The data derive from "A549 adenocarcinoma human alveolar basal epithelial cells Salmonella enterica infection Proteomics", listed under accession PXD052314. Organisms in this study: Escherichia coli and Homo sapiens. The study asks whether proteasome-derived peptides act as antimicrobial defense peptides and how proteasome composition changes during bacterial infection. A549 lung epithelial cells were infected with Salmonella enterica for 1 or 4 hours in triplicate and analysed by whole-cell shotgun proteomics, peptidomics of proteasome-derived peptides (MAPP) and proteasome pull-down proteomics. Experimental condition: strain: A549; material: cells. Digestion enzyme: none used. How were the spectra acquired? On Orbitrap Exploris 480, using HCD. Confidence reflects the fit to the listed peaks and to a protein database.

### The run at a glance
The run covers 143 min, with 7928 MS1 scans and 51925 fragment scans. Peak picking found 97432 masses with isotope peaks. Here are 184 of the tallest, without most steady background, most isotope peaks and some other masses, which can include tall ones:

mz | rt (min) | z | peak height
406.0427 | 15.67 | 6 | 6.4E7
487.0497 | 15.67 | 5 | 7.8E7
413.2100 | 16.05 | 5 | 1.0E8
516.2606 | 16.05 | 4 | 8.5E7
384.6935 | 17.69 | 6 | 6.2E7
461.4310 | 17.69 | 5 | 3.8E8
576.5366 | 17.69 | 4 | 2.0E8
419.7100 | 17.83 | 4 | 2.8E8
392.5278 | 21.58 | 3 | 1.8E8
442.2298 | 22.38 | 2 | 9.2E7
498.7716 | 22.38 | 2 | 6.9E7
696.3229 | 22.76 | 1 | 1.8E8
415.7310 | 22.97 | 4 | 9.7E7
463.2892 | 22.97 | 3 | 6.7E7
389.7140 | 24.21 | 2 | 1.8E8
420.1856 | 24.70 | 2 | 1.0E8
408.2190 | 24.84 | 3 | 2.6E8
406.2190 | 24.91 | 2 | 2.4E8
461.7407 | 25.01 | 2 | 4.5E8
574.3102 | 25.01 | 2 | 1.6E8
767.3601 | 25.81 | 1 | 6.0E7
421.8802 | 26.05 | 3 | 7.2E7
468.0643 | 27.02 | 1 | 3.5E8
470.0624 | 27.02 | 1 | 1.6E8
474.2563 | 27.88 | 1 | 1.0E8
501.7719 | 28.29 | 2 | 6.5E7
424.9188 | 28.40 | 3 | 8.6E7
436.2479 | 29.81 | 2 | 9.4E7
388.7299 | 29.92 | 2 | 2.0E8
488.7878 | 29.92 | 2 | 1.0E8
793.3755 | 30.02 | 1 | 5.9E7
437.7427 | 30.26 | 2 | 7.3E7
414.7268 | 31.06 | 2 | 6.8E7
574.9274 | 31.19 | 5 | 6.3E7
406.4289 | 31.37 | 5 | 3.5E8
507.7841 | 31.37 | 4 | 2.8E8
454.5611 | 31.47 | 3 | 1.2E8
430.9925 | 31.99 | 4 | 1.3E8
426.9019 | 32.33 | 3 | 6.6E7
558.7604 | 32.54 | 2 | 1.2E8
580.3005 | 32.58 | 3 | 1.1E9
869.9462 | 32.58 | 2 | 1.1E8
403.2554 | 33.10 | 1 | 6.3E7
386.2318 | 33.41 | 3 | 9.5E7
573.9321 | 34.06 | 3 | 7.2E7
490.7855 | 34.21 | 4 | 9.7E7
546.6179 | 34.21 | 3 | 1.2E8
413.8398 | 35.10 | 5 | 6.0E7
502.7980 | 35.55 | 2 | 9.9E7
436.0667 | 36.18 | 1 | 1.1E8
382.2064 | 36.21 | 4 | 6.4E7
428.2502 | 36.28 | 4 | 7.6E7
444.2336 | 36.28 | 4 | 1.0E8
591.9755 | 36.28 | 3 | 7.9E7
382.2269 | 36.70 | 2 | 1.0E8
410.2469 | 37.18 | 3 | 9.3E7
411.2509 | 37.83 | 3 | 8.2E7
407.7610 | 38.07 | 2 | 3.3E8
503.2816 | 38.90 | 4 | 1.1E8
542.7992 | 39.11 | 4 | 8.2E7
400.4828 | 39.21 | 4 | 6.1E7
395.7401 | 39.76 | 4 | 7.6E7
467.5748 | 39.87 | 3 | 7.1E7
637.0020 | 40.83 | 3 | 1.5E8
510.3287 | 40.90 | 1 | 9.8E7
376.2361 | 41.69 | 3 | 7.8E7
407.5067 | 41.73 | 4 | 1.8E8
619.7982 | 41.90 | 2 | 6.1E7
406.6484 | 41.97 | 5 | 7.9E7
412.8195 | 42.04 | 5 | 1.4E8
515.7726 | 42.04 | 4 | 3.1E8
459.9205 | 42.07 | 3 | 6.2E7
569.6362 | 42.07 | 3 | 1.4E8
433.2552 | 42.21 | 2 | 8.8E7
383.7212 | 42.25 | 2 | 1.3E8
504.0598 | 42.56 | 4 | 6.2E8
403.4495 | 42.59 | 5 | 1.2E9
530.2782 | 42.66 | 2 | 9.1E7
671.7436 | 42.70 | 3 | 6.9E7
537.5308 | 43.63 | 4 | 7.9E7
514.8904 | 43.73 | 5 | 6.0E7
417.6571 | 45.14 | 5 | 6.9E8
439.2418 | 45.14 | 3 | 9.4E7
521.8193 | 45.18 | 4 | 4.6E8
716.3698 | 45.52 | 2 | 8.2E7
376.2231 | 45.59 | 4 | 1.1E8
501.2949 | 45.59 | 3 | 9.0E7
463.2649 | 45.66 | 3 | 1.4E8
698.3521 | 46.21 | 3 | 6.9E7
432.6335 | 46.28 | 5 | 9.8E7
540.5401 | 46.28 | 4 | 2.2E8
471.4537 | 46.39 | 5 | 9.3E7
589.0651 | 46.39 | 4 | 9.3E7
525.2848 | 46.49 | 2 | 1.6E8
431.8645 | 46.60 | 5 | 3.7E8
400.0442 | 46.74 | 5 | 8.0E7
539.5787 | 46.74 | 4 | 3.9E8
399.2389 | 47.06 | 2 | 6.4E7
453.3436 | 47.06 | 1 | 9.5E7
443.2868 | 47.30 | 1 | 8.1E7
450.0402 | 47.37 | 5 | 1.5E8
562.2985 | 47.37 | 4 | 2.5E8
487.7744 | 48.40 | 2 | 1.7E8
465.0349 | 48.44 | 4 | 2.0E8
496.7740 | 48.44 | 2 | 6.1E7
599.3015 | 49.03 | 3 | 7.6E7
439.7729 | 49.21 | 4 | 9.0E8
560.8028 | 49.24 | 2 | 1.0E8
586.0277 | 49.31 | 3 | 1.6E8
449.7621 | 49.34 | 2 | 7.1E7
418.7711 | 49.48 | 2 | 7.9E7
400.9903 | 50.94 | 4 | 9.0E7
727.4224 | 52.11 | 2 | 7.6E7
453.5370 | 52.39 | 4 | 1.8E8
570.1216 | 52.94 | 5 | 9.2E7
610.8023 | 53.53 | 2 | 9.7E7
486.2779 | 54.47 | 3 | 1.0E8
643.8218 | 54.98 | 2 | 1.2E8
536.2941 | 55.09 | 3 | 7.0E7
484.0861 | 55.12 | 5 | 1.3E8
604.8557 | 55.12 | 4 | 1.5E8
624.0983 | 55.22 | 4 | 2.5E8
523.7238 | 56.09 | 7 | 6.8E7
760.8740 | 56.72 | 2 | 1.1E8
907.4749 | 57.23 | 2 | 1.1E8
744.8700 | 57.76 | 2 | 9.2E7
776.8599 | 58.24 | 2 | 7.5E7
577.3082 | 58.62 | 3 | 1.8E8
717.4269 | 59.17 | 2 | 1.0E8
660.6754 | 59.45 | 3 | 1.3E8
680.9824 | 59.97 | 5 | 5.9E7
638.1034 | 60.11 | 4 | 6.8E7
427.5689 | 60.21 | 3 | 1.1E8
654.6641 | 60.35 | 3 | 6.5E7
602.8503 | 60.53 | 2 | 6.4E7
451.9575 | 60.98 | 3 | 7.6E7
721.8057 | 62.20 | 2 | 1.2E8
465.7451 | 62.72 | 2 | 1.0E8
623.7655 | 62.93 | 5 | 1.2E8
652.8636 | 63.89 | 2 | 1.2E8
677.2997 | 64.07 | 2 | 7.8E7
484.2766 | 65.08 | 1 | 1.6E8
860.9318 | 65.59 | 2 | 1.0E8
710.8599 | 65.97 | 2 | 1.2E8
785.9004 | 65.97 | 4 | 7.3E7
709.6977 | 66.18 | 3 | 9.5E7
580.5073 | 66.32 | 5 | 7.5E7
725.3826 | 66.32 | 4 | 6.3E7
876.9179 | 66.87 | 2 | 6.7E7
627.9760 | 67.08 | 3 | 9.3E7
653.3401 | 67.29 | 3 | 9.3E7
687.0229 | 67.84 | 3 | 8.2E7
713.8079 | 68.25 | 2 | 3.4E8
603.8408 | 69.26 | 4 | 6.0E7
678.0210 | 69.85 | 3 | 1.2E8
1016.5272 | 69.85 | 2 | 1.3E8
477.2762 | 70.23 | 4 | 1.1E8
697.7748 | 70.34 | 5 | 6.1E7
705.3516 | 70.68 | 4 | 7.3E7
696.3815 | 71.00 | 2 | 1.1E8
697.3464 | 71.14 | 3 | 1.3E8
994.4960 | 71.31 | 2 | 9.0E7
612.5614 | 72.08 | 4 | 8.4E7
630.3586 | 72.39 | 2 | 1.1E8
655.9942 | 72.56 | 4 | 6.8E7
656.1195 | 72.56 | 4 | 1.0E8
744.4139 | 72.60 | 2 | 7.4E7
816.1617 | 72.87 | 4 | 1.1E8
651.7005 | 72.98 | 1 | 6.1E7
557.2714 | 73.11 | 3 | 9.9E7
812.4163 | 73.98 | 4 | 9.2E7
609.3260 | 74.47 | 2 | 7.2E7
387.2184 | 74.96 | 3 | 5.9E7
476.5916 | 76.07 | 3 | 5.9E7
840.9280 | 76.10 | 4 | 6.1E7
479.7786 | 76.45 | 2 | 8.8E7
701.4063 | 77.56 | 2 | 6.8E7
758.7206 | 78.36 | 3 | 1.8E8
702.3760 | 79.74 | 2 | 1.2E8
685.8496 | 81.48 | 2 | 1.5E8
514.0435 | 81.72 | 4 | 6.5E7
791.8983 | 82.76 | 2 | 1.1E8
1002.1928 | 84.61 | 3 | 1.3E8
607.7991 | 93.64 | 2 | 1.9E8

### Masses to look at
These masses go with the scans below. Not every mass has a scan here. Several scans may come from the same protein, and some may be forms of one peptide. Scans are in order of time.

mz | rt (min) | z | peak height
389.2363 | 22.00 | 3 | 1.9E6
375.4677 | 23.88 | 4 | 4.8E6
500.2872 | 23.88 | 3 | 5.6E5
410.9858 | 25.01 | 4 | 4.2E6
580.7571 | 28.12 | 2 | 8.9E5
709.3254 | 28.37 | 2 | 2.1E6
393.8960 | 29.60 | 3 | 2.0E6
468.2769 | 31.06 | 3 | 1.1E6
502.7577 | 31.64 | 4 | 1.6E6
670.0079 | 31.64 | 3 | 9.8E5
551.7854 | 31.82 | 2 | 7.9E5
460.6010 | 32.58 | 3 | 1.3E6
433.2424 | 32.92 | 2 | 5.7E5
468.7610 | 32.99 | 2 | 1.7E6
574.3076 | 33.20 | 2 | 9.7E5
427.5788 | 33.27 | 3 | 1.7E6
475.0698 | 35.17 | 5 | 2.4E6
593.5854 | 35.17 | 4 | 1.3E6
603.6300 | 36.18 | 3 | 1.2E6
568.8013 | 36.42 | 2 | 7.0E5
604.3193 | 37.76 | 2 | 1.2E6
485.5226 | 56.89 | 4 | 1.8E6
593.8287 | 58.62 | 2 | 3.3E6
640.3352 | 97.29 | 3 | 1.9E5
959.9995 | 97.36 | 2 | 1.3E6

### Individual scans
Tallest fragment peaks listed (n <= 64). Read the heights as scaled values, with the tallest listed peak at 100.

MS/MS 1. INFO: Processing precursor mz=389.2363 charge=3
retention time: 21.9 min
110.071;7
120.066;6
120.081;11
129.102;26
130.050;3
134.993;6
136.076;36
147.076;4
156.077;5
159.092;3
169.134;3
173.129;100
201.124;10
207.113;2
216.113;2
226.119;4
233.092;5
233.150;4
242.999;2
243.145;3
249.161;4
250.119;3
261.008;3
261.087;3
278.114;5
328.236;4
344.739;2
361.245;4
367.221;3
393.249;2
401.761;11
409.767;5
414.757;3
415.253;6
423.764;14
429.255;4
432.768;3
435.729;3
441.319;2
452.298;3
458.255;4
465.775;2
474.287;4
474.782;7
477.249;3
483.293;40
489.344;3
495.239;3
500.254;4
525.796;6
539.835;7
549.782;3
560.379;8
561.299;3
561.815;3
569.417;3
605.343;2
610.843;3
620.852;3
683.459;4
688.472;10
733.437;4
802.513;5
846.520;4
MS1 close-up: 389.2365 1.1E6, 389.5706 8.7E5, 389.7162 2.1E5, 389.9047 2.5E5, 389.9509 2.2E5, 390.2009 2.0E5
Top candidate: SLYNKAKKLT 0.99
Ions assigned:
120.066 → y1
136.076 → Y immonium
173.129 → a2
201.124 → b2
233.150 → y2
243.145 → internal NK
250.119 → internal YN-CO
278.114 → internal YN
328.236 → internal KAK
344.739 → y6++
361.245 → y3
393.249 → y7-NH3++
401.761 → y7++
441.319 → internal AKKL
474.287 → y8-H2O++
474.782 → y8-NH3++
477.249 → internal YNKA
483.293 → y8++
489.344 → y4
539.835 → y9++
560.379 → y5
688.472 → y6
802.513 → y7

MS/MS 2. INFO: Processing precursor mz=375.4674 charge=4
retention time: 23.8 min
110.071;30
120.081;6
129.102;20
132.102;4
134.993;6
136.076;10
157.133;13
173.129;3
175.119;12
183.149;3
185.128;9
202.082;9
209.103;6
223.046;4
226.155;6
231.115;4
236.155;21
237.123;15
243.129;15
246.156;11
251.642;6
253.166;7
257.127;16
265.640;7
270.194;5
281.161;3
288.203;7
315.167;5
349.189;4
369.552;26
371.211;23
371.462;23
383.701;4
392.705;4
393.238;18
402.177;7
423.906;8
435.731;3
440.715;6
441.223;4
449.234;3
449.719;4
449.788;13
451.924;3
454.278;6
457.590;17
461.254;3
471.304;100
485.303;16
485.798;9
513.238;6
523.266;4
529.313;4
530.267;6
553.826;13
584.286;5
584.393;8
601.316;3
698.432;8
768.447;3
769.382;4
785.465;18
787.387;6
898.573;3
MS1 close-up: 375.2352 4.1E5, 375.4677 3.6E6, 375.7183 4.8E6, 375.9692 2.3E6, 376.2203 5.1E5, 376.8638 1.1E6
Top candidate: KTYHALSNLPKAR 0.99
Ions assigned:
110.071 → H immonium
136.076 → Y immonium
157.133 → internal AL-CO
175.119 → y1
185.128 → internal AL
202.082 → internal SN
209.103 → internal HA
226.155 → internal PK
236.155 → y4++
246.156 → y2
257.127 → b4-NH3++
265.640 → b4++
315.167 → internal LSN
349.189 → b6-NH3++
369.552 → y10+++
371.211 → precursor-NH3++++
371.462 → precursor-NH3++++ iso1
392.705 → b7-NH3++
393.238 → y7++
402.177 → internal TYH
423.906 → y11+++
449.234 → b8-H2O++
449.719 → b8-NH3++
454.278 → y4-NH3
457.590 → y12+++
471.304 → y4
530.267 → b4
553.826 → y10++
584.286 → b5-NH3
584.393 → y5
601.316 → b5
698.432 → y6
785.465 → y7

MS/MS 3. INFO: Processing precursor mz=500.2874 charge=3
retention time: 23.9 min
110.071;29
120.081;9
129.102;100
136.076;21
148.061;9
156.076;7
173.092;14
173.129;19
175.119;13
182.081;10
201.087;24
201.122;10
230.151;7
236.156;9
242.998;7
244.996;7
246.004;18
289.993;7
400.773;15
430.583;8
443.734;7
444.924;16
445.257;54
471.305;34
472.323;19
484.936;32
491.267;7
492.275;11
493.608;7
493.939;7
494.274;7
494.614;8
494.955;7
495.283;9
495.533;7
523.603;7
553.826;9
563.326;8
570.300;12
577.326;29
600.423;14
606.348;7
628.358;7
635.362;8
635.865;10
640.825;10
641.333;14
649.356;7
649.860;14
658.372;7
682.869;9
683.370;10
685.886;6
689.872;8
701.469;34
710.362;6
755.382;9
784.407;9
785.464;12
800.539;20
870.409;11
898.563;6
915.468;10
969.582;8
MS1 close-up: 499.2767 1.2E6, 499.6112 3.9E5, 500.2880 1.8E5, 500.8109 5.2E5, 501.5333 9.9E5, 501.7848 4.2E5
The same neutral mass as scan 2, in a different charge state and at about the same time. The peaks in common include scan 2's y1, y4, y4++, y7 and y10++.
Top candidate: KTYHALSNLPKAR 0.99
Ions assigned:
110.071 → H immonium
136.076 → Y immonium
175.119 → y1
230.151 → b2
236.156 → y4++
471.305 → y4
494.614 → precursor-NH3+++
553.826 → y10++
635.362 → y11++
635.865 → y11++ iso1
685.886 → y12++
784.407 → b7-NH3
785.464 → y7
898.563 → y8
915.468 → b8
969.582 → y9
Another precursor seems to contribute: AEVTKVVVR (2+), giving b2 201.087, y4 472.323, y5 600.423, y6 701.469, y7 800.539

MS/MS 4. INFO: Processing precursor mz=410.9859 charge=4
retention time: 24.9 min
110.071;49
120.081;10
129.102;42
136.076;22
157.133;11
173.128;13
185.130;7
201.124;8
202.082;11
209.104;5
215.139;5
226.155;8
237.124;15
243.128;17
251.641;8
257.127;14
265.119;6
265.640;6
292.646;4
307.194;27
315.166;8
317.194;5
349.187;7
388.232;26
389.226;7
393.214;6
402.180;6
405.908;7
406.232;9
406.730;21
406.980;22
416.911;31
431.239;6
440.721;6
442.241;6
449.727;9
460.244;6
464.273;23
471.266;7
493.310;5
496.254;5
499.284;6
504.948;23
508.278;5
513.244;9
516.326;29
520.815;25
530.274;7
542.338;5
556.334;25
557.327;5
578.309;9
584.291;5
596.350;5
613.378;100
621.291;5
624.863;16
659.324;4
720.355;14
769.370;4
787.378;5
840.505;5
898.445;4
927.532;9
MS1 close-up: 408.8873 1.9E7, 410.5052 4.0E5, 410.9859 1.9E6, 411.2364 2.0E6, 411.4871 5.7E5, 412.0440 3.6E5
Against scan 2, this peptide measures about 142.07 Da heavier. Recurring here: that scan's b4 and b4++. Shifted by that mass, divided by the ion's charge: that scan's y1 to 317.194 (y3 here), y2 to 388.232 (y4 here), y4 to 613.378 (y6 here), y4++ to 307.194 (y6++ here), y6 to 840.505 (y8 here).
Top candidate: KTYHALSNLPKARAA 0.99
Ions assigned:
110.071 → H immonium
136.076 → Y immonium
157.133 → internal AL-CO
173.128 → internal LS-CO
185.130 → internal AL
201.124 → internal LS
202.082 → internal SN
209.104 → internal HA
226.155 → internal PK
237.124 → internal TY-CO
257.127 → b4-NH3++
265.119 → internal TY
265.640 → b4++
292.646 → b5-NH3++
307.194 → y6++
315.166 → internal LSN
317.194 → y3
349.187 → b6-NH3++
388.232 → y4
393.214 → b3
402.180 → internal TYH
406.730 → precursor-NH3++++
406.980 → precursor-NH3++++ iso1
416.911 → y12+++
449.727 → b8-NH3++
464.273 → y9++
471.266 → y13+++
504.948 → y14+++
513.244 → b4-NH3
516.326 → y5
520.815 → y10++
530.274 → b4
556.334 → y11++
596.350 → y6-NH3
613.378 → y6
624.863 → y12++
840.505 → y8
898.445 → b8-NH3
927.532 → y9

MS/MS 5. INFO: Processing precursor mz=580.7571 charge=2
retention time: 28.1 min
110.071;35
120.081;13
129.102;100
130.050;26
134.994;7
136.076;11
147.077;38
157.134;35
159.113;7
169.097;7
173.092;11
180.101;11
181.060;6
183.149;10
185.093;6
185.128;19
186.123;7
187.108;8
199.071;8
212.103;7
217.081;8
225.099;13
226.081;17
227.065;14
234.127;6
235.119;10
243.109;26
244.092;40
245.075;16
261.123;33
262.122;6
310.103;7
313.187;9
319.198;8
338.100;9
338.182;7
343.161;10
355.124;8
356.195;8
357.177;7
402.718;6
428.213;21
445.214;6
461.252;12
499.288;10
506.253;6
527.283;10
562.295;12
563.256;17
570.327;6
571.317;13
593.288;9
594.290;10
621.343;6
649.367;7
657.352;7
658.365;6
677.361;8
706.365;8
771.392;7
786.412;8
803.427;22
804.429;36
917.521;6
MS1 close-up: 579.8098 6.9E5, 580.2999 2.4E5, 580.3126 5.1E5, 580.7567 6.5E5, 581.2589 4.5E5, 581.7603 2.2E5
Top candidate: ALQDVEDENQ 0.95
Ions assigned:
130.050 → y1-NH3
147.077 → y1
157.134 → a2
185.128 → b2
243.109 → y2-H2O
244.092 → y2-NH3
261.123 → y2
313.187 → b3
343.161 → internal QDV
357.177 → internal LQD
428.213 → b4
499.288 → a5
527.283 → b5

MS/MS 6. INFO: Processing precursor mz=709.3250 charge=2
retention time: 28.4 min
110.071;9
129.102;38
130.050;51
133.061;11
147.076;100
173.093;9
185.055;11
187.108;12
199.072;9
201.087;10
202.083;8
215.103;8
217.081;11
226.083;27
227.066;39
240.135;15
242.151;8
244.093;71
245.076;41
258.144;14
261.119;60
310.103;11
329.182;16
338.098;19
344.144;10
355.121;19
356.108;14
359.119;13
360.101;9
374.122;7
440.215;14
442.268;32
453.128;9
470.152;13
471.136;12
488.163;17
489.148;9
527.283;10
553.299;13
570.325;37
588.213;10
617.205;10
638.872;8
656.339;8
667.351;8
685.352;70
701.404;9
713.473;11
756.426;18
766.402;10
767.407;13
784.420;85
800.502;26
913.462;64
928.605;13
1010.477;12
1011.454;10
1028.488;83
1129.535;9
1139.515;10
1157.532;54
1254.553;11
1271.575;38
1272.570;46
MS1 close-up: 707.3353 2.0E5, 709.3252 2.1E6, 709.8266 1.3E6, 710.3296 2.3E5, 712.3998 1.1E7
Against scan 5, the neutral mass is about 257.14 Da heavier. Shared peaks include scan 5's y1 and y2. Moved by the same mass: scan 5's b2 to 442.268 (b4 here), b3 to 570.325 (b5 here), b4 to 685.352 (b6 here), b5 to 784.420 (b7 here).
Top candidate: KEALQDVEDENQ 0.99
Ions assigned:
130.050 → y1-NH3
147.076 → y1
173.093 → internal EA-CO
187.108 → internal DV-CO
201.087 → internal EA
215.103 → internal DV
217.081 → internal ED-CO
227.066 → internal ED-H2O
240.135 → b2-H2O
242.151 → internal LQ
244.093 → y2-NH3
245.076 → internal ED
258.144 → b2
261.119 → y2
329.182 → b3
344.144 → internal DVE
356.108 → internal EDE-H2O
359.119 → internal DEN
374.122 → internal EDE
442.268 → b4
488.163 → y4-NH3
553.299 → b5-NH3
570.325 → b5
617.205 → y5-NH3
685.352 → b6
756.426 → a7
784.420 → b7
913.462 → b8
1010.477 → b9-H2O
1011.454 → b9-NH3
1028.488 → b9
1129.535 → a10
1139.515 → b10-H2O
1157.532 → b10
1254.553 → b11-NH3
1271.575 → b11
1272.570 → b11 iso1

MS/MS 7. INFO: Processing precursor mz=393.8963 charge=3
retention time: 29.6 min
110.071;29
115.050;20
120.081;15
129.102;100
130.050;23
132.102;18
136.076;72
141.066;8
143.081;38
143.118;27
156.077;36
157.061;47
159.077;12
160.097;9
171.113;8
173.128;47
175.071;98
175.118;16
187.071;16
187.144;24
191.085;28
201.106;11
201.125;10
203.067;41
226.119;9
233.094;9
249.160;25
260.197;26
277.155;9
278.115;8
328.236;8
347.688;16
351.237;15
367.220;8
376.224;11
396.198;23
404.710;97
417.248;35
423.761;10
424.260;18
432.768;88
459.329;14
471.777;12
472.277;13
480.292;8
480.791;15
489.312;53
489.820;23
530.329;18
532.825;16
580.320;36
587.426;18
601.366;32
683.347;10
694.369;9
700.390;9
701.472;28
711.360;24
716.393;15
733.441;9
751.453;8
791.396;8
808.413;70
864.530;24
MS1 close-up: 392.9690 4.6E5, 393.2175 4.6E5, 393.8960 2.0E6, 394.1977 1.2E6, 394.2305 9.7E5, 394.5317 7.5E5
Top candidate: DSLYNKAKKL 0.99
Ions assigned:
132.102 → y1
136.076 → Y immonium
175.071 → a2
203.067 → b2
260.197 → y2
328.236 → internal KAK
351.237 → y6++
432.768 → y7++
459.329 → y4
489.312 → y8++
532.825 → y9++
587.426 → y5
701.472 → y6
864.530 → y7

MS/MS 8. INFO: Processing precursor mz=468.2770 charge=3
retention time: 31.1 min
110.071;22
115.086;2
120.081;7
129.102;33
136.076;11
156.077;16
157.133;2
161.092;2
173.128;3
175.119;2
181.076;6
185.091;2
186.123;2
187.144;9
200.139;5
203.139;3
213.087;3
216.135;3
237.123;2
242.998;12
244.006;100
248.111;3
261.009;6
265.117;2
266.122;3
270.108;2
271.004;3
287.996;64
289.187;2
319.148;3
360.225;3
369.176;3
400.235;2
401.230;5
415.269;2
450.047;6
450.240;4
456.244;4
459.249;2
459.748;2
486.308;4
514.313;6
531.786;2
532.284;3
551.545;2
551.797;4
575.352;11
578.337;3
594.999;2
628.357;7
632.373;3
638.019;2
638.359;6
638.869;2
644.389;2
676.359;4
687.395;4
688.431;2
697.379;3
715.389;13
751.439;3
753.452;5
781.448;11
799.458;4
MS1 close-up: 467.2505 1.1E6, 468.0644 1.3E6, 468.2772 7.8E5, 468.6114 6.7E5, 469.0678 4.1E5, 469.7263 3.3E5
Top candidate: RPFLNSISKAKAA 0.90
Ions assigned:
120.081 → F immonium
161.092 → y2
289.187 → y3
360.225 → y4
401.230 → b3
514.313 → b4
575.352 → y6
628.357 → b5
687.395 → a6
688.431 → y7
697.379 → b6-H2O
715.389 → b6

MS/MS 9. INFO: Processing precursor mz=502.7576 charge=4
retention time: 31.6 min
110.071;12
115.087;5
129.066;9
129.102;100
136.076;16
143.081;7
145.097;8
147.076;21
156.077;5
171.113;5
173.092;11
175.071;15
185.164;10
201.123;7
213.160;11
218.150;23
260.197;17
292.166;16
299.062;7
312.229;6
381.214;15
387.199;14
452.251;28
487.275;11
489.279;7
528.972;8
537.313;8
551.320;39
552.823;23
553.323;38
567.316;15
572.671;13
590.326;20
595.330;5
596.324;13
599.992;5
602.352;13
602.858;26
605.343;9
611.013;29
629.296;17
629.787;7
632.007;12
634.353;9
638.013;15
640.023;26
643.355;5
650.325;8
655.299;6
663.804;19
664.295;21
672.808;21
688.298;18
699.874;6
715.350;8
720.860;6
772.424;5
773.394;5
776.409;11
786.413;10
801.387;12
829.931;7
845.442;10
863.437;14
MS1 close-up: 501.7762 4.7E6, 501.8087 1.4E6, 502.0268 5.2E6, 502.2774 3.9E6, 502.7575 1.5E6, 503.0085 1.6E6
Top candidate: ATGNDRKEAAENSLVAYKA 0.90
Ions assigned:
136.076 → Y immonium
145.097 → a2
173.092 → b2
201.123 → y2-NH3
218.150 → y2
381.214 → y3
452.251 → y4
551.320 → y5
629.296 → b12++
663.804 → b13-H2O++
664.295 → b13-NH3++
672.808 → b13++

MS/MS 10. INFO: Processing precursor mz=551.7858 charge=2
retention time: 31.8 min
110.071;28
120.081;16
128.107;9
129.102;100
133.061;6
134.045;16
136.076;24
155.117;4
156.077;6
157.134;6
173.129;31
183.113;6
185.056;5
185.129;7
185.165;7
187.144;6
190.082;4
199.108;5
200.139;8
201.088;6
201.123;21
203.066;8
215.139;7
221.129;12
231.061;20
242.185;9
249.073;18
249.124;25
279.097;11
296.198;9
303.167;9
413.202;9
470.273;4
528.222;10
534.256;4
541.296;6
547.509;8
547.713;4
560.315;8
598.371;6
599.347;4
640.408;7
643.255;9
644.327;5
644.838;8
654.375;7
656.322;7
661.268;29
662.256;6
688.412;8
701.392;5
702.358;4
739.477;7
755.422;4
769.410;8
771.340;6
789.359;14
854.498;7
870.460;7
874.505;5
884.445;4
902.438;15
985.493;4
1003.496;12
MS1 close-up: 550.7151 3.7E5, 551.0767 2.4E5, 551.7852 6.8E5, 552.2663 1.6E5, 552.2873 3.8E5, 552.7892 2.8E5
Top candidate: VTIKPTVDDD 0.99
Ions assigned:
134.045 → y1
173.129 → a2
183.113 → b2-H2O
201.123 → b2
231.061 → y2-H2O
249.073 → y2
296.198 → b3-H2O
413.202 → internal PTVD
640.408 → b6
643.255 → y6-H2O
661.268 → y6
739.477 → b7
789.359 → y7
854.498 → b8
884.445 → y8-H2O
902.438 → y8
985.493 → y9-H2O
1003.496 → y9

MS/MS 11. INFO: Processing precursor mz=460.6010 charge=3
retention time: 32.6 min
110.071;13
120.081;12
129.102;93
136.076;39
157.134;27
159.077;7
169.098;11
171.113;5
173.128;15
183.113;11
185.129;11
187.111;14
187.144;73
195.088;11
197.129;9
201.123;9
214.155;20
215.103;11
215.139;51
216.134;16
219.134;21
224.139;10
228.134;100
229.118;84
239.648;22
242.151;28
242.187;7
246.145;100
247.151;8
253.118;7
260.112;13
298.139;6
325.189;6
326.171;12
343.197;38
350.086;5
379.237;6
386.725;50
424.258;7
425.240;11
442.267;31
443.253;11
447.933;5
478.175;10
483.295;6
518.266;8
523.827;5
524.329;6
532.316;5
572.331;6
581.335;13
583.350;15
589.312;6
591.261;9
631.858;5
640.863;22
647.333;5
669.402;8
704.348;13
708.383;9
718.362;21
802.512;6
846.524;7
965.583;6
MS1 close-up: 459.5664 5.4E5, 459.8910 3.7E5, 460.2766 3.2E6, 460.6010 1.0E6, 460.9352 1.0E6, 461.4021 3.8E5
Top candidate: VDSLYNKAKKLT 0.90
Ions assigned:
136.076 → Y immonium
187.111 → a2
215.103 → b2
215.139 → y2-H2O
483.295 → y8++
583.350 → y10++
631.858 → y11-H2O++
640.863 → y11++
802.512 → y7
965.583 → y8

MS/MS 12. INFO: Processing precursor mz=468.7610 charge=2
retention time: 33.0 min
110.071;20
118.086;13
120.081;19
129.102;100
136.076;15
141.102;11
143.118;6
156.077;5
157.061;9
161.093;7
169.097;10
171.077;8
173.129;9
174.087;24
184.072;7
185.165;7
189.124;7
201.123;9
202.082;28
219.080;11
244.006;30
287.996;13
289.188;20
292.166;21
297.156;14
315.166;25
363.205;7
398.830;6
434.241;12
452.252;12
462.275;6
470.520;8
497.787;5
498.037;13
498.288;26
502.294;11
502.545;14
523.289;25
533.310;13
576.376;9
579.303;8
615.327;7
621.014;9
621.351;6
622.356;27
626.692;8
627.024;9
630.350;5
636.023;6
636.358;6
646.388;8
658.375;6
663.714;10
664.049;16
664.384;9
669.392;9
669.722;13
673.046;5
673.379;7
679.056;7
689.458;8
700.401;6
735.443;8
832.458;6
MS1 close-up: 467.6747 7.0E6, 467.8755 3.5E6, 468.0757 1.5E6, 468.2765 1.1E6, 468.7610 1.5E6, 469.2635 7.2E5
Top candidate: NSLVAYKAA 0.99
Ions assigned:
136.076 → Y immonium
161.093 → y2
174.087 → a2
184.072 → b2-H2O
202.082 → b2
289.188 → y3
297.156 → b3-H2O
315.166 → b3
363.205 → internal AYK
434.241 → y4-H2O
452.252 → y4
462.275 → internal VAYK
523.289 → y5
622.356 → y6
735.443 → y7

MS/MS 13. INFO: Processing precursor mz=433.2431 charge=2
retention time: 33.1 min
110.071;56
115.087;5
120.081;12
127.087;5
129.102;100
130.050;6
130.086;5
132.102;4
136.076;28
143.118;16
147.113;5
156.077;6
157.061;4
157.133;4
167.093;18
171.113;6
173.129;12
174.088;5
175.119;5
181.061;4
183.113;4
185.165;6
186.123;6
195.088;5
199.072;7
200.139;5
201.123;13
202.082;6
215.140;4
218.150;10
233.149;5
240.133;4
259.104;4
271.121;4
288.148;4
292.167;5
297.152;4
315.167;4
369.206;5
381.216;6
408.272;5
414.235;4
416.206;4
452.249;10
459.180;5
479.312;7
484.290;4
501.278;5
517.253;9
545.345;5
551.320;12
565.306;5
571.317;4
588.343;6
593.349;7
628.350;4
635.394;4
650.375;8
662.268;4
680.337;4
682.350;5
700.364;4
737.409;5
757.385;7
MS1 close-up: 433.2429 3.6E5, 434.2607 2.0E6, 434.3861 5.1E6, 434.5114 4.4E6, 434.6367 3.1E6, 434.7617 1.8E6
Relative to scan 12, the neutral mass is about 71.04 Da lighter. The peaks in common include that scan's b2 and b3. Shifted by that mass: scan 12's y3 to 218.150 (y2 here), y4 to 381.216 (y3 here), y5 to 452.249 (y4 here), y6 to 551.320 (y5 here).
Top candidate: NSLVAYKA 0.99
Ions assigned:
136.076 → Y immonium
174.088 → a2
200.139 → y2-H2O
201.123 → y2-NH3
202.082 → b2
218.150 → y2
315.167 → b3
381.216 → y3
414.235 → b4
452.249 → y4
551.320 → y5

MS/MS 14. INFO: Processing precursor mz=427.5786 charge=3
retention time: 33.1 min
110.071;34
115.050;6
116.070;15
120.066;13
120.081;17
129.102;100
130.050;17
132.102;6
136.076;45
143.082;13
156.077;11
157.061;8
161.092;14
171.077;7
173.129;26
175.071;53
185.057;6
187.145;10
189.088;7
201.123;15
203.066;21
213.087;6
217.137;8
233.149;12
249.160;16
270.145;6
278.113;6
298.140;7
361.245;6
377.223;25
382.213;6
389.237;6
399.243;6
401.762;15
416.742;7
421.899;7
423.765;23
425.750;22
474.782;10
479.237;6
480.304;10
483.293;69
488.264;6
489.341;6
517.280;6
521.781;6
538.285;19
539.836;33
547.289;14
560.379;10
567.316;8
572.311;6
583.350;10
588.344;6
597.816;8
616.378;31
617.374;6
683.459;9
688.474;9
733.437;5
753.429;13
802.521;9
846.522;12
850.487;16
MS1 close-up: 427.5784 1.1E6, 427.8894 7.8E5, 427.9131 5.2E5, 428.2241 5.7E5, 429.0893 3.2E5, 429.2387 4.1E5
Relative to scan 11, the neutral mass is about 99.07 Da lighter. Recurring here: that scan's y7, y8++ and y10++.
Top candidate: DSLYNKAKKLT 0.99
Ions assigned:
120.066 → y1
136.076 → Y immonium
175.071 → a2
185.057 → b2-H2O
203.066 → b2
233.149 → y2
298.140 → b3-H2O
361.245 → y3
389.237 → y10+++
401.762 → y7++
421.899 → precursor-NH3+++
474.782 → y8-NH3++
483.293 → y8++
489.341 → y4
539.836 → y9++
560.379 → y5
583.350 → y10++
688.474 → y6
802.521 → y7

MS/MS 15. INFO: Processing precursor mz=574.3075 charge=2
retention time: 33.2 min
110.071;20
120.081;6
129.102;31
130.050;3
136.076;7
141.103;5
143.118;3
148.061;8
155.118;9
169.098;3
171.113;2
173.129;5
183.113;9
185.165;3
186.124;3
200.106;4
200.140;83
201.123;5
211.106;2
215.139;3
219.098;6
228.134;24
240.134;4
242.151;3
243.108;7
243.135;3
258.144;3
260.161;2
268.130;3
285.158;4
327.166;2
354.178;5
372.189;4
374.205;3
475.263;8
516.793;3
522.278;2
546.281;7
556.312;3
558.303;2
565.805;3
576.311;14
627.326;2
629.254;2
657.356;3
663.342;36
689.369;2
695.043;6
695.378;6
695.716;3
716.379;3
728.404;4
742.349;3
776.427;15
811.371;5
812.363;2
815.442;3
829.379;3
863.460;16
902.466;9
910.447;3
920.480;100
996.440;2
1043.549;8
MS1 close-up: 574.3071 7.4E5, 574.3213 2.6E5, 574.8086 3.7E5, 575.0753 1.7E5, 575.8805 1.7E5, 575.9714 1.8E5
Top candidate: NIGSLSTGGRVS 0.98
Ions assigned:
143.118 → internal IG-CO
171.113 → internal IG
173.129 → internal SL-CO
183.113 → internal SL-H2O
200.140 → a2
201.123 → internal SL
211.106 → b2-NH3
228.134 → b2
240.134 → internal IGS-H2O
258.144 → internal IGS
268.130 → b3-NH3
285.158 → b3
354.178 → b4-H2O
372.189 → b4
475.263 → y5
558.303 → y6-H2O
576.311 → y6
663.342 → y7
776.427 → y8
863.460 → y9
902.466 → y10-H2O
920.480 → y10

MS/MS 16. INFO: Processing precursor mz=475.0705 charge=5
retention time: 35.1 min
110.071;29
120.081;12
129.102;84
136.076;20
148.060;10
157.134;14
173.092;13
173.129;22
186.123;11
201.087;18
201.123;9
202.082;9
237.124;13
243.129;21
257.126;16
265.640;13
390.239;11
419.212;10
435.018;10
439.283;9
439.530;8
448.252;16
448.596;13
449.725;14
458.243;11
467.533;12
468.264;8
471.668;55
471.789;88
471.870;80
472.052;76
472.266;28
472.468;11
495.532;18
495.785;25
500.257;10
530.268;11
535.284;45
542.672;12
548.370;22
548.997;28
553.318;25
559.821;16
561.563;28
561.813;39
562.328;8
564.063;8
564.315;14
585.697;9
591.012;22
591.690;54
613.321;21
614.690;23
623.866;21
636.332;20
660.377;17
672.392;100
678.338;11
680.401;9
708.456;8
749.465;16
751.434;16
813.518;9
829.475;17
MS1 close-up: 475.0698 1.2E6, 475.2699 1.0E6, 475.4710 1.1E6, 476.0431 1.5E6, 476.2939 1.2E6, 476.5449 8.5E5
Relative to scan 4, this peptide measures about 730.40 Da heavier. Shared peaks include scan 4's b4 and b4++. Moved by the same mass, divided by the ion's charge: that scan's y6++ to 672.392 (y13++ here), y9++ to 829.475 (y16++ here), y12+++ to 660.377 (y19+++ here).
Top candidate: KTYHALSNLPKARAALTSARTT 0.99
Ions assigned:
110.071 → H immonium
136.076 → Y immonium
257.126 → b4-NH3++
265.640 → b4++
448.252 → y4
448.596 → y13+++
449.725 → b8-NH3++
458.243 → b8++
471.668 → precursor-NH3^5
471.870 → precursor-NH3^5 iso1
530.268 → b4
535.284 → y5
553.318 → y16+++
559.821 → y11++
591.012 → y17+++
614.690 → y18+++
623.866 → y12++
636.332 → y6
660.377 → y19+++
672.392 → y13++
751.434 → b21+++
829.475 → y16++

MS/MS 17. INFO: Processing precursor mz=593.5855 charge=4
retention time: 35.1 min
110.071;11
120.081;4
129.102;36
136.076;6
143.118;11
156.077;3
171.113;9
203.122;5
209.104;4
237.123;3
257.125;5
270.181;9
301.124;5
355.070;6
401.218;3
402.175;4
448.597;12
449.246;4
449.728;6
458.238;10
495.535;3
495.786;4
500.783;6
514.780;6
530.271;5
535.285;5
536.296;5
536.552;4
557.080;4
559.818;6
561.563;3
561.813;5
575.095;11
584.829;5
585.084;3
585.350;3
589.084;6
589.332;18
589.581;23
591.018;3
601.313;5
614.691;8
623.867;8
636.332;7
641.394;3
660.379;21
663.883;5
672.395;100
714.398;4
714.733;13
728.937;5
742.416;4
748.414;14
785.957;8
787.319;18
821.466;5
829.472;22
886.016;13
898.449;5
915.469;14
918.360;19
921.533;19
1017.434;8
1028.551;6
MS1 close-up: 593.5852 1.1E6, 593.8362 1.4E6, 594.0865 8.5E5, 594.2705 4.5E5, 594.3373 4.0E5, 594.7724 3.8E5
The same neutral mass as scan 16, at another charge and at about the same time. The peaks in common include scan 16's y11++, y12++, y13++, y13+++, y16++, y17+++, y18+++ and y19+++.
Top candidate: KTYHALSNLPKARAALTSARTT 0.99
Ions assigned:
110.071 → H immonium
136.076 → Y immonium
209.104 → internal HA
257.125 → b4-NH3++
401.218 → b7++
402.175 → internal TYH
448.597 → y13+++
449.728 → b8-NH3++
458.238 → b8++
495.535 → y19++++
495.786 → y19++++ iso1
514.780 → b9++
530.271 → b4
535.285 → y5
559.818 → y11++
561.563 → y21++++
561.813 → y21++++ iso1
589.084 → precursor-H2O++++
589.332 → precursor-NH3++++
589.581 → precursor-NH3++++ iso1
591.018 → y17+++
601.313 → b5
614.691 → y18+++
623.867 → y12++
636.332 → y6
660.379 → y19+++
663.883 → y13-NH3++
672.395 → y13++
714.398 → b6
714.733 → y20+++
728.937 → y14++
748.414 → y21+++
785.957 → y15++
829.472 → y16++
886.016 → y17++
898.449 → b8-NH3
915.469 → b8
921.533 → y18++
1028.551 → b9
Another precursor seems to contribute: GIVMDSGDGVTH (2+), giving y1 156.077, b2 171.113, b3 270.181, y8 787.319, y9 918.360, y10 1017.434

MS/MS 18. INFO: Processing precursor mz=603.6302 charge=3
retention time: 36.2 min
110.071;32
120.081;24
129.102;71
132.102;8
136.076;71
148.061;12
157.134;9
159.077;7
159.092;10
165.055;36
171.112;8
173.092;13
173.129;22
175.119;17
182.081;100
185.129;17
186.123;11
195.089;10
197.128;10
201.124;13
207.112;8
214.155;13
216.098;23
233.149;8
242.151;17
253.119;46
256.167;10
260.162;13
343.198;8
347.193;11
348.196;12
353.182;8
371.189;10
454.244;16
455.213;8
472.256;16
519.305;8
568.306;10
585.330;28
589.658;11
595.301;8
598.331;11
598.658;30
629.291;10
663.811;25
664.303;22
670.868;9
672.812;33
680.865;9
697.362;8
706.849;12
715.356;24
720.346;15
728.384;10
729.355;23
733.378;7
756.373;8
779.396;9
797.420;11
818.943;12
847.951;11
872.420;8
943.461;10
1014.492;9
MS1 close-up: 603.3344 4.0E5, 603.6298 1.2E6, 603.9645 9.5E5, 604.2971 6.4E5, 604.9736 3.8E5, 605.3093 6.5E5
Against scan 9, the neutral mass is about 199.13 Da lighter. Recurring here: scan 9's b2, b12++ and b13++. Moved by the same mass: scan 9's y3 to 182.081 (y1 here), y4 to 253.119 (y2 here).
Top candidate: ATGNDRKEAAENSLVAY 0.99
Ions assigned:
136.076 → Y immonium
173.092 → b2
182.081 → y1
253.119 → y2
629.291 → b12++
663.811 → b13-H2O++
664.303 → b13-NH3++
672.812 → b13++
720.346 → b14-H2O++
729.355 → b14++
872.420 → b8
943.461 → b9
1014.492 → b10

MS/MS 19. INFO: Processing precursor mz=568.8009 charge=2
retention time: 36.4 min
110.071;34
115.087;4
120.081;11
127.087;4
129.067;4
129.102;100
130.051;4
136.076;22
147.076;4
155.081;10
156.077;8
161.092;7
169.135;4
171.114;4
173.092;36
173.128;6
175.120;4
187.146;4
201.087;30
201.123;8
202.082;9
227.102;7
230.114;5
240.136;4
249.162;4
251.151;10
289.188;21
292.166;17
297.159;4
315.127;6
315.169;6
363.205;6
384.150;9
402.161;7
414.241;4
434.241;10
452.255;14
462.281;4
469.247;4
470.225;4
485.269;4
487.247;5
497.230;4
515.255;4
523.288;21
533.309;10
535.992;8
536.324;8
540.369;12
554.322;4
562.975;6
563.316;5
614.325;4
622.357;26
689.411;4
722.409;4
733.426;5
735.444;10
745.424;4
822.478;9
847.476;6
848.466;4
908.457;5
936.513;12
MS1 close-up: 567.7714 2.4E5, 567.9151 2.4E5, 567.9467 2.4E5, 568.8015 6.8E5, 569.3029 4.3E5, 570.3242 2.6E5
Compared with scan 12, this peptide measures about 200.08 Da heavier. The peaks in common include that scan's y2, y3, y4, y5, y6 and y7. Moved by the same mass: scan 12's b2 to 402.161 (b4 here), b3 to 515.255 (b5 here).
Top candidate: AENSLVAYKAA 0.99
Ions assigned:
136.076 → Y immonium
161.092 → y2
173.092 → a2
201.087 → b2
289.188 → y3
297.159 → internal NSL-H2O
315.127 → b3
315.169 → internal NSL
363.205 → internal AYK
384.150 → b4-H2O
402.161 → b4
434.241 → y4-H2O
452.255 → y4
497.230 → b5-H2O
515.255 → b5
523.288 → y5
614.325 → b6
622.357 → y6
735.444 → y7
822.478 → y8
936.513 → y9

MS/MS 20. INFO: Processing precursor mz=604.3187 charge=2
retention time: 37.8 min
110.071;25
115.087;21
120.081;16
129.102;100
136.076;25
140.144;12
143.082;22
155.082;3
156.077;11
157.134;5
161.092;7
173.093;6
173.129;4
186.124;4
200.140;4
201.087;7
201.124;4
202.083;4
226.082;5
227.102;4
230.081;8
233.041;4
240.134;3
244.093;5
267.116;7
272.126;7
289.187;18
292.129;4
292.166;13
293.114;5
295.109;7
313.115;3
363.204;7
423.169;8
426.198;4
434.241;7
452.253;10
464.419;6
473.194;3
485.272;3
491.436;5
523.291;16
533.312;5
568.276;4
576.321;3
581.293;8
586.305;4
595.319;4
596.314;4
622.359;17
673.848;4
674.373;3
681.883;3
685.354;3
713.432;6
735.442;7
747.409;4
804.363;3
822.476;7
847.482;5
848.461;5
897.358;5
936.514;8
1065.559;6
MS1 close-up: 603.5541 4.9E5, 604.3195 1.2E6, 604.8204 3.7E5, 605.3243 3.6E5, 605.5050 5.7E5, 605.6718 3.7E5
Relative to scan 19, the neutral mass is about 71.04 Da heavier. Recurring here: scan 19's y2, y3, y4, y5, y6, y7, y8 and y9. Shifted by that mass: that scan's b2 to 272.126 (b3 here), b4 to 473.194 (b5 here), b6 to 685.354 (b7 here).
Top candidate: AAENSLVAYKAA 0.99
Ions assigned:
115.087 → a2
136.076 → Y immonium
143.082 → b2
161.092 → y2
272.126 → b3
289.187 → y3
363.204 → internal AYK
434.241 → y4-H2O
452.253 → y4
473.194 → b5
523.291 → y5
568.276 → b6-H2O
595.319 → precursor-H2O++
622.359 → y6
685.354 → b7
735.442 → y7
822.476 → y8
936.514 → y9
1065.559 → y10

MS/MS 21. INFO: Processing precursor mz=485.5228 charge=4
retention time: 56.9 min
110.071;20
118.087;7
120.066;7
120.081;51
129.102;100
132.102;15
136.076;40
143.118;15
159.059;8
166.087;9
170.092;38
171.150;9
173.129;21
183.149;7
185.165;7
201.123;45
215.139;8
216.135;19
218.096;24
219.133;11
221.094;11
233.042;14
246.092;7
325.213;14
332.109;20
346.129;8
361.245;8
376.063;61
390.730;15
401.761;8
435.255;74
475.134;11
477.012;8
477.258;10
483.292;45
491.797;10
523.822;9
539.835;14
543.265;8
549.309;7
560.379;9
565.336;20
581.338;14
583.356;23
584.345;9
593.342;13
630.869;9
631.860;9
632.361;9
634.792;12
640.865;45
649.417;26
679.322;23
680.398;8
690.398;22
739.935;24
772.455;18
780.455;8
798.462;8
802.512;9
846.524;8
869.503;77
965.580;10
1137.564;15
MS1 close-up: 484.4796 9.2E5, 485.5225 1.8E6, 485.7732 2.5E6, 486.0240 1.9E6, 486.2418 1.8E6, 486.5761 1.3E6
Against scan 11, this peptide measures about 559.28 Da heavier. The peaks in common include scan 11's y7, y8, y8++, y10++ and y11++.
Top candidate: NMSKVVDSLYNKAKKLT 0.99
Ions assigned:
120.066 → y1
136.076 → Y immonium
215.139 → y2-H2O
218.096 → a2
246.092 → b2
361.245 → y3
401.761 → y7++
483.292 → y8++
539.835 → y9++
543.265 → b5-NH3
560.379 → y5
565.336 → y15+++
583.356 → y10++
631.860 → y11-H2O++
632.361 → y11-H2O++ iso1
640.865 → y11++
690.398 → y12++
739.935 → y13++
802.512 → y7
965.580 → y8
1137.564 → b10

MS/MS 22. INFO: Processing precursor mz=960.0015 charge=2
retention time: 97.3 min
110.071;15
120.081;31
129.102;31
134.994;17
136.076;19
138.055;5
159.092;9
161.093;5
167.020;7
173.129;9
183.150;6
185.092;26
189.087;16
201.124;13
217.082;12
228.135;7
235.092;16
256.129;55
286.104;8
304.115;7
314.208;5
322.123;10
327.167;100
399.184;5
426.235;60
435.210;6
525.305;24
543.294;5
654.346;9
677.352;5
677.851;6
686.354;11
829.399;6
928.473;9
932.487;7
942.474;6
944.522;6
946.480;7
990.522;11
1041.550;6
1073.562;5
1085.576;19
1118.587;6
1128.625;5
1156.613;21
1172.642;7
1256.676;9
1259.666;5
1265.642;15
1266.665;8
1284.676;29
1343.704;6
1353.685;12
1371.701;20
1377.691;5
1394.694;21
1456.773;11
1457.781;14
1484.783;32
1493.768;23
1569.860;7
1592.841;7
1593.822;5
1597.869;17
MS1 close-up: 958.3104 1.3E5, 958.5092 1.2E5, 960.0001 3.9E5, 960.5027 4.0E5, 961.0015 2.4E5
Top candidate: (+42.01)-AAAAVVEFQRAQSLLSTD 0.99
Ions assigned:
120.081 → F immonium
161.093 → internal ST-CO
173.129 → internal SL-CO
185.092 → b2
189.087 → internal ST
201.124 → internal SL
217.082 → y2-H2O
228.135 → a3
235.092 → y2
256.129 → b3
304.115 → y3-H2O
314.208 → internal SLL
322.123 → y3
327.167 → b4
426.235 → b5
435.210 → y4
525.305 → b6
543.294 → b10++
654.346 → b7
677.352 → b13-H2O++
677.851 → b13-NH3++
686.354 → b13++
990.522 → y9
1085.576 → b10
1118.587 → y10
1128.625 → a11
1156.613 → b11
1256.676 → a12
1265.642 → y11
1266.665 → b12-H2O
1284.676 → b12
1343.704 → a13
1353.685 → b13-H2O
1371.701 → b13
1394.694 → y12
1484.783 → b14
1493.768 → y13
1592.841 → y14
1597.869 → b15

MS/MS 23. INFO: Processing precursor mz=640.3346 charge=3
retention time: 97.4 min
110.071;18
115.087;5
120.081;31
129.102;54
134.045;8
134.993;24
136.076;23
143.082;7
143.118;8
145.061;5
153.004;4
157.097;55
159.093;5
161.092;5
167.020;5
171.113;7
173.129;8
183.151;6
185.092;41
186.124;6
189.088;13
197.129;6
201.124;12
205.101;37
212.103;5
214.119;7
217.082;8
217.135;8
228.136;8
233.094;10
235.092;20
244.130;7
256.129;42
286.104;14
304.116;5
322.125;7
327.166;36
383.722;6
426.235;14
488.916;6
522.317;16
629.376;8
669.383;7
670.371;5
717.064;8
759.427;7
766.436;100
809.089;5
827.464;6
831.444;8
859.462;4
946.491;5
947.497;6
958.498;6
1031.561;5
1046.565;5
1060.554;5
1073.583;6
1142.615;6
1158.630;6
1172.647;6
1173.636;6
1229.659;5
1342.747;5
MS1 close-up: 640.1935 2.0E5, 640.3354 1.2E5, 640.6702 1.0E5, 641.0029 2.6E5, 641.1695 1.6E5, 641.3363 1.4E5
The same neutral mass as scan 22, at another charge and at about the same time. Shared peaks include scan 22's b2, b3, b4, b5, y2 and y3.
Top candidate: (+42.01)-AAAAVVEFQRAQSLLSTD 0.90
Ions assigned:
120.081 → F immonium
134.045 → y1
157.097 → a2
185.092 → b2
214.119 → internal AAA
217.082 → y2-H2O
228.136 → a3
235.092 → y2
256.129 → b3
304.116 → y3-H2O
322.125 → y3
327.166 → b4
426.235 → b5

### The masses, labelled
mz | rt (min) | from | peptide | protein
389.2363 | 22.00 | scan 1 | SLYNKAKKLT | PSMD11
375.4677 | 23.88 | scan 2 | KTYHALSNLPKAR | PSMD11
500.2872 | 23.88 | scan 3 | KTYHALSNLPKAR | PSMD11
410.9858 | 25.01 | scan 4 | KTYHALSNLPKARAA | PSMD11
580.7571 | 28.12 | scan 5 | ALQDVEDENQ | YWHAE
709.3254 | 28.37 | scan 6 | KEALQDVEDENQ | YWHAE
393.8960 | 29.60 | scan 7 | DSLYNKAKKL | PSMD11
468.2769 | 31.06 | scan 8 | RPFLNSISKAKAA | PSMD11
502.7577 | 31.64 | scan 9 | ATGNDRKEAAENSLVAYKA | YWHAE
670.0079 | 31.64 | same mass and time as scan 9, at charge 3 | ATGNDRKEAAENSLVAYKA | YWHAE
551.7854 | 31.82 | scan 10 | VTIKPTVDDD | EIF2S3B (or a close relative)
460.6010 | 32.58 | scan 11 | VDSLYNKAKKLT | PSMD11
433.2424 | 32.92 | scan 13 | NSLVAYKA | YWHAE
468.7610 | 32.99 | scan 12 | NSLVAYKAA | YWHAE
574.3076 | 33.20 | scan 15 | NIGSLSTGGRVS | EIF2S3B (or a close relative)
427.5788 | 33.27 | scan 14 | DSLYNKAKKLT | PSMD11
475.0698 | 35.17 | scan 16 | KTYHALSNLPKARAALTSARTT | PSMD11
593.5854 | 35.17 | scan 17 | KTYHALSNLPKARAALTSARTT | PSMD11
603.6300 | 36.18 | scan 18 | ATGNDRKEAAENSLVAY | YWHAE
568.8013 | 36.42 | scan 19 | AENSLVAYKAA | YWHAE
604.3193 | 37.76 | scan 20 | AAENSLVAYKAA | YWHAE
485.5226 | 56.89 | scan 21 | NMSKVVDSLYNKAKKLT | PSMD11
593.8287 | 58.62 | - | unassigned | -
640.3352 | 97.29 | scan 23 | (+42.01)-AAAAVVEFQRAQSLLSTD | PSMD11
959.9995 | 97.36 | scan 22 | (+42.01)-AAAAVVEFQRAQSLLSTD | PSMD11

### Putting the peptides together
- Scans 1, 2, 3, 4, 7, 8, 11, 14, 16, 17, 21, 22 and 23: 10 peptides of 26S proteasome non-ATPase regulatory subunit 11 (PSMD11, O00231). These scans cover residues 2-19, 74-86, 175-196 and 406-422 of its 422 residues.
- Scans 5, 6, 9, 12, 13, 18, 19 and 20: 8 peptides of 14-3-3 protein epsilon (YWHAE, P62258). These scans cover residues 136-155 and 244-255 of its 255 residues.
- Scans 10 and 15: 2 peptides of Eukaryotic translation initiation factor 2 subunit 3B (EIF2S3B, Q2VIR3). These scans cover residues 407-418 and 463-472 of its 472 residues. Each could also come from a close relative.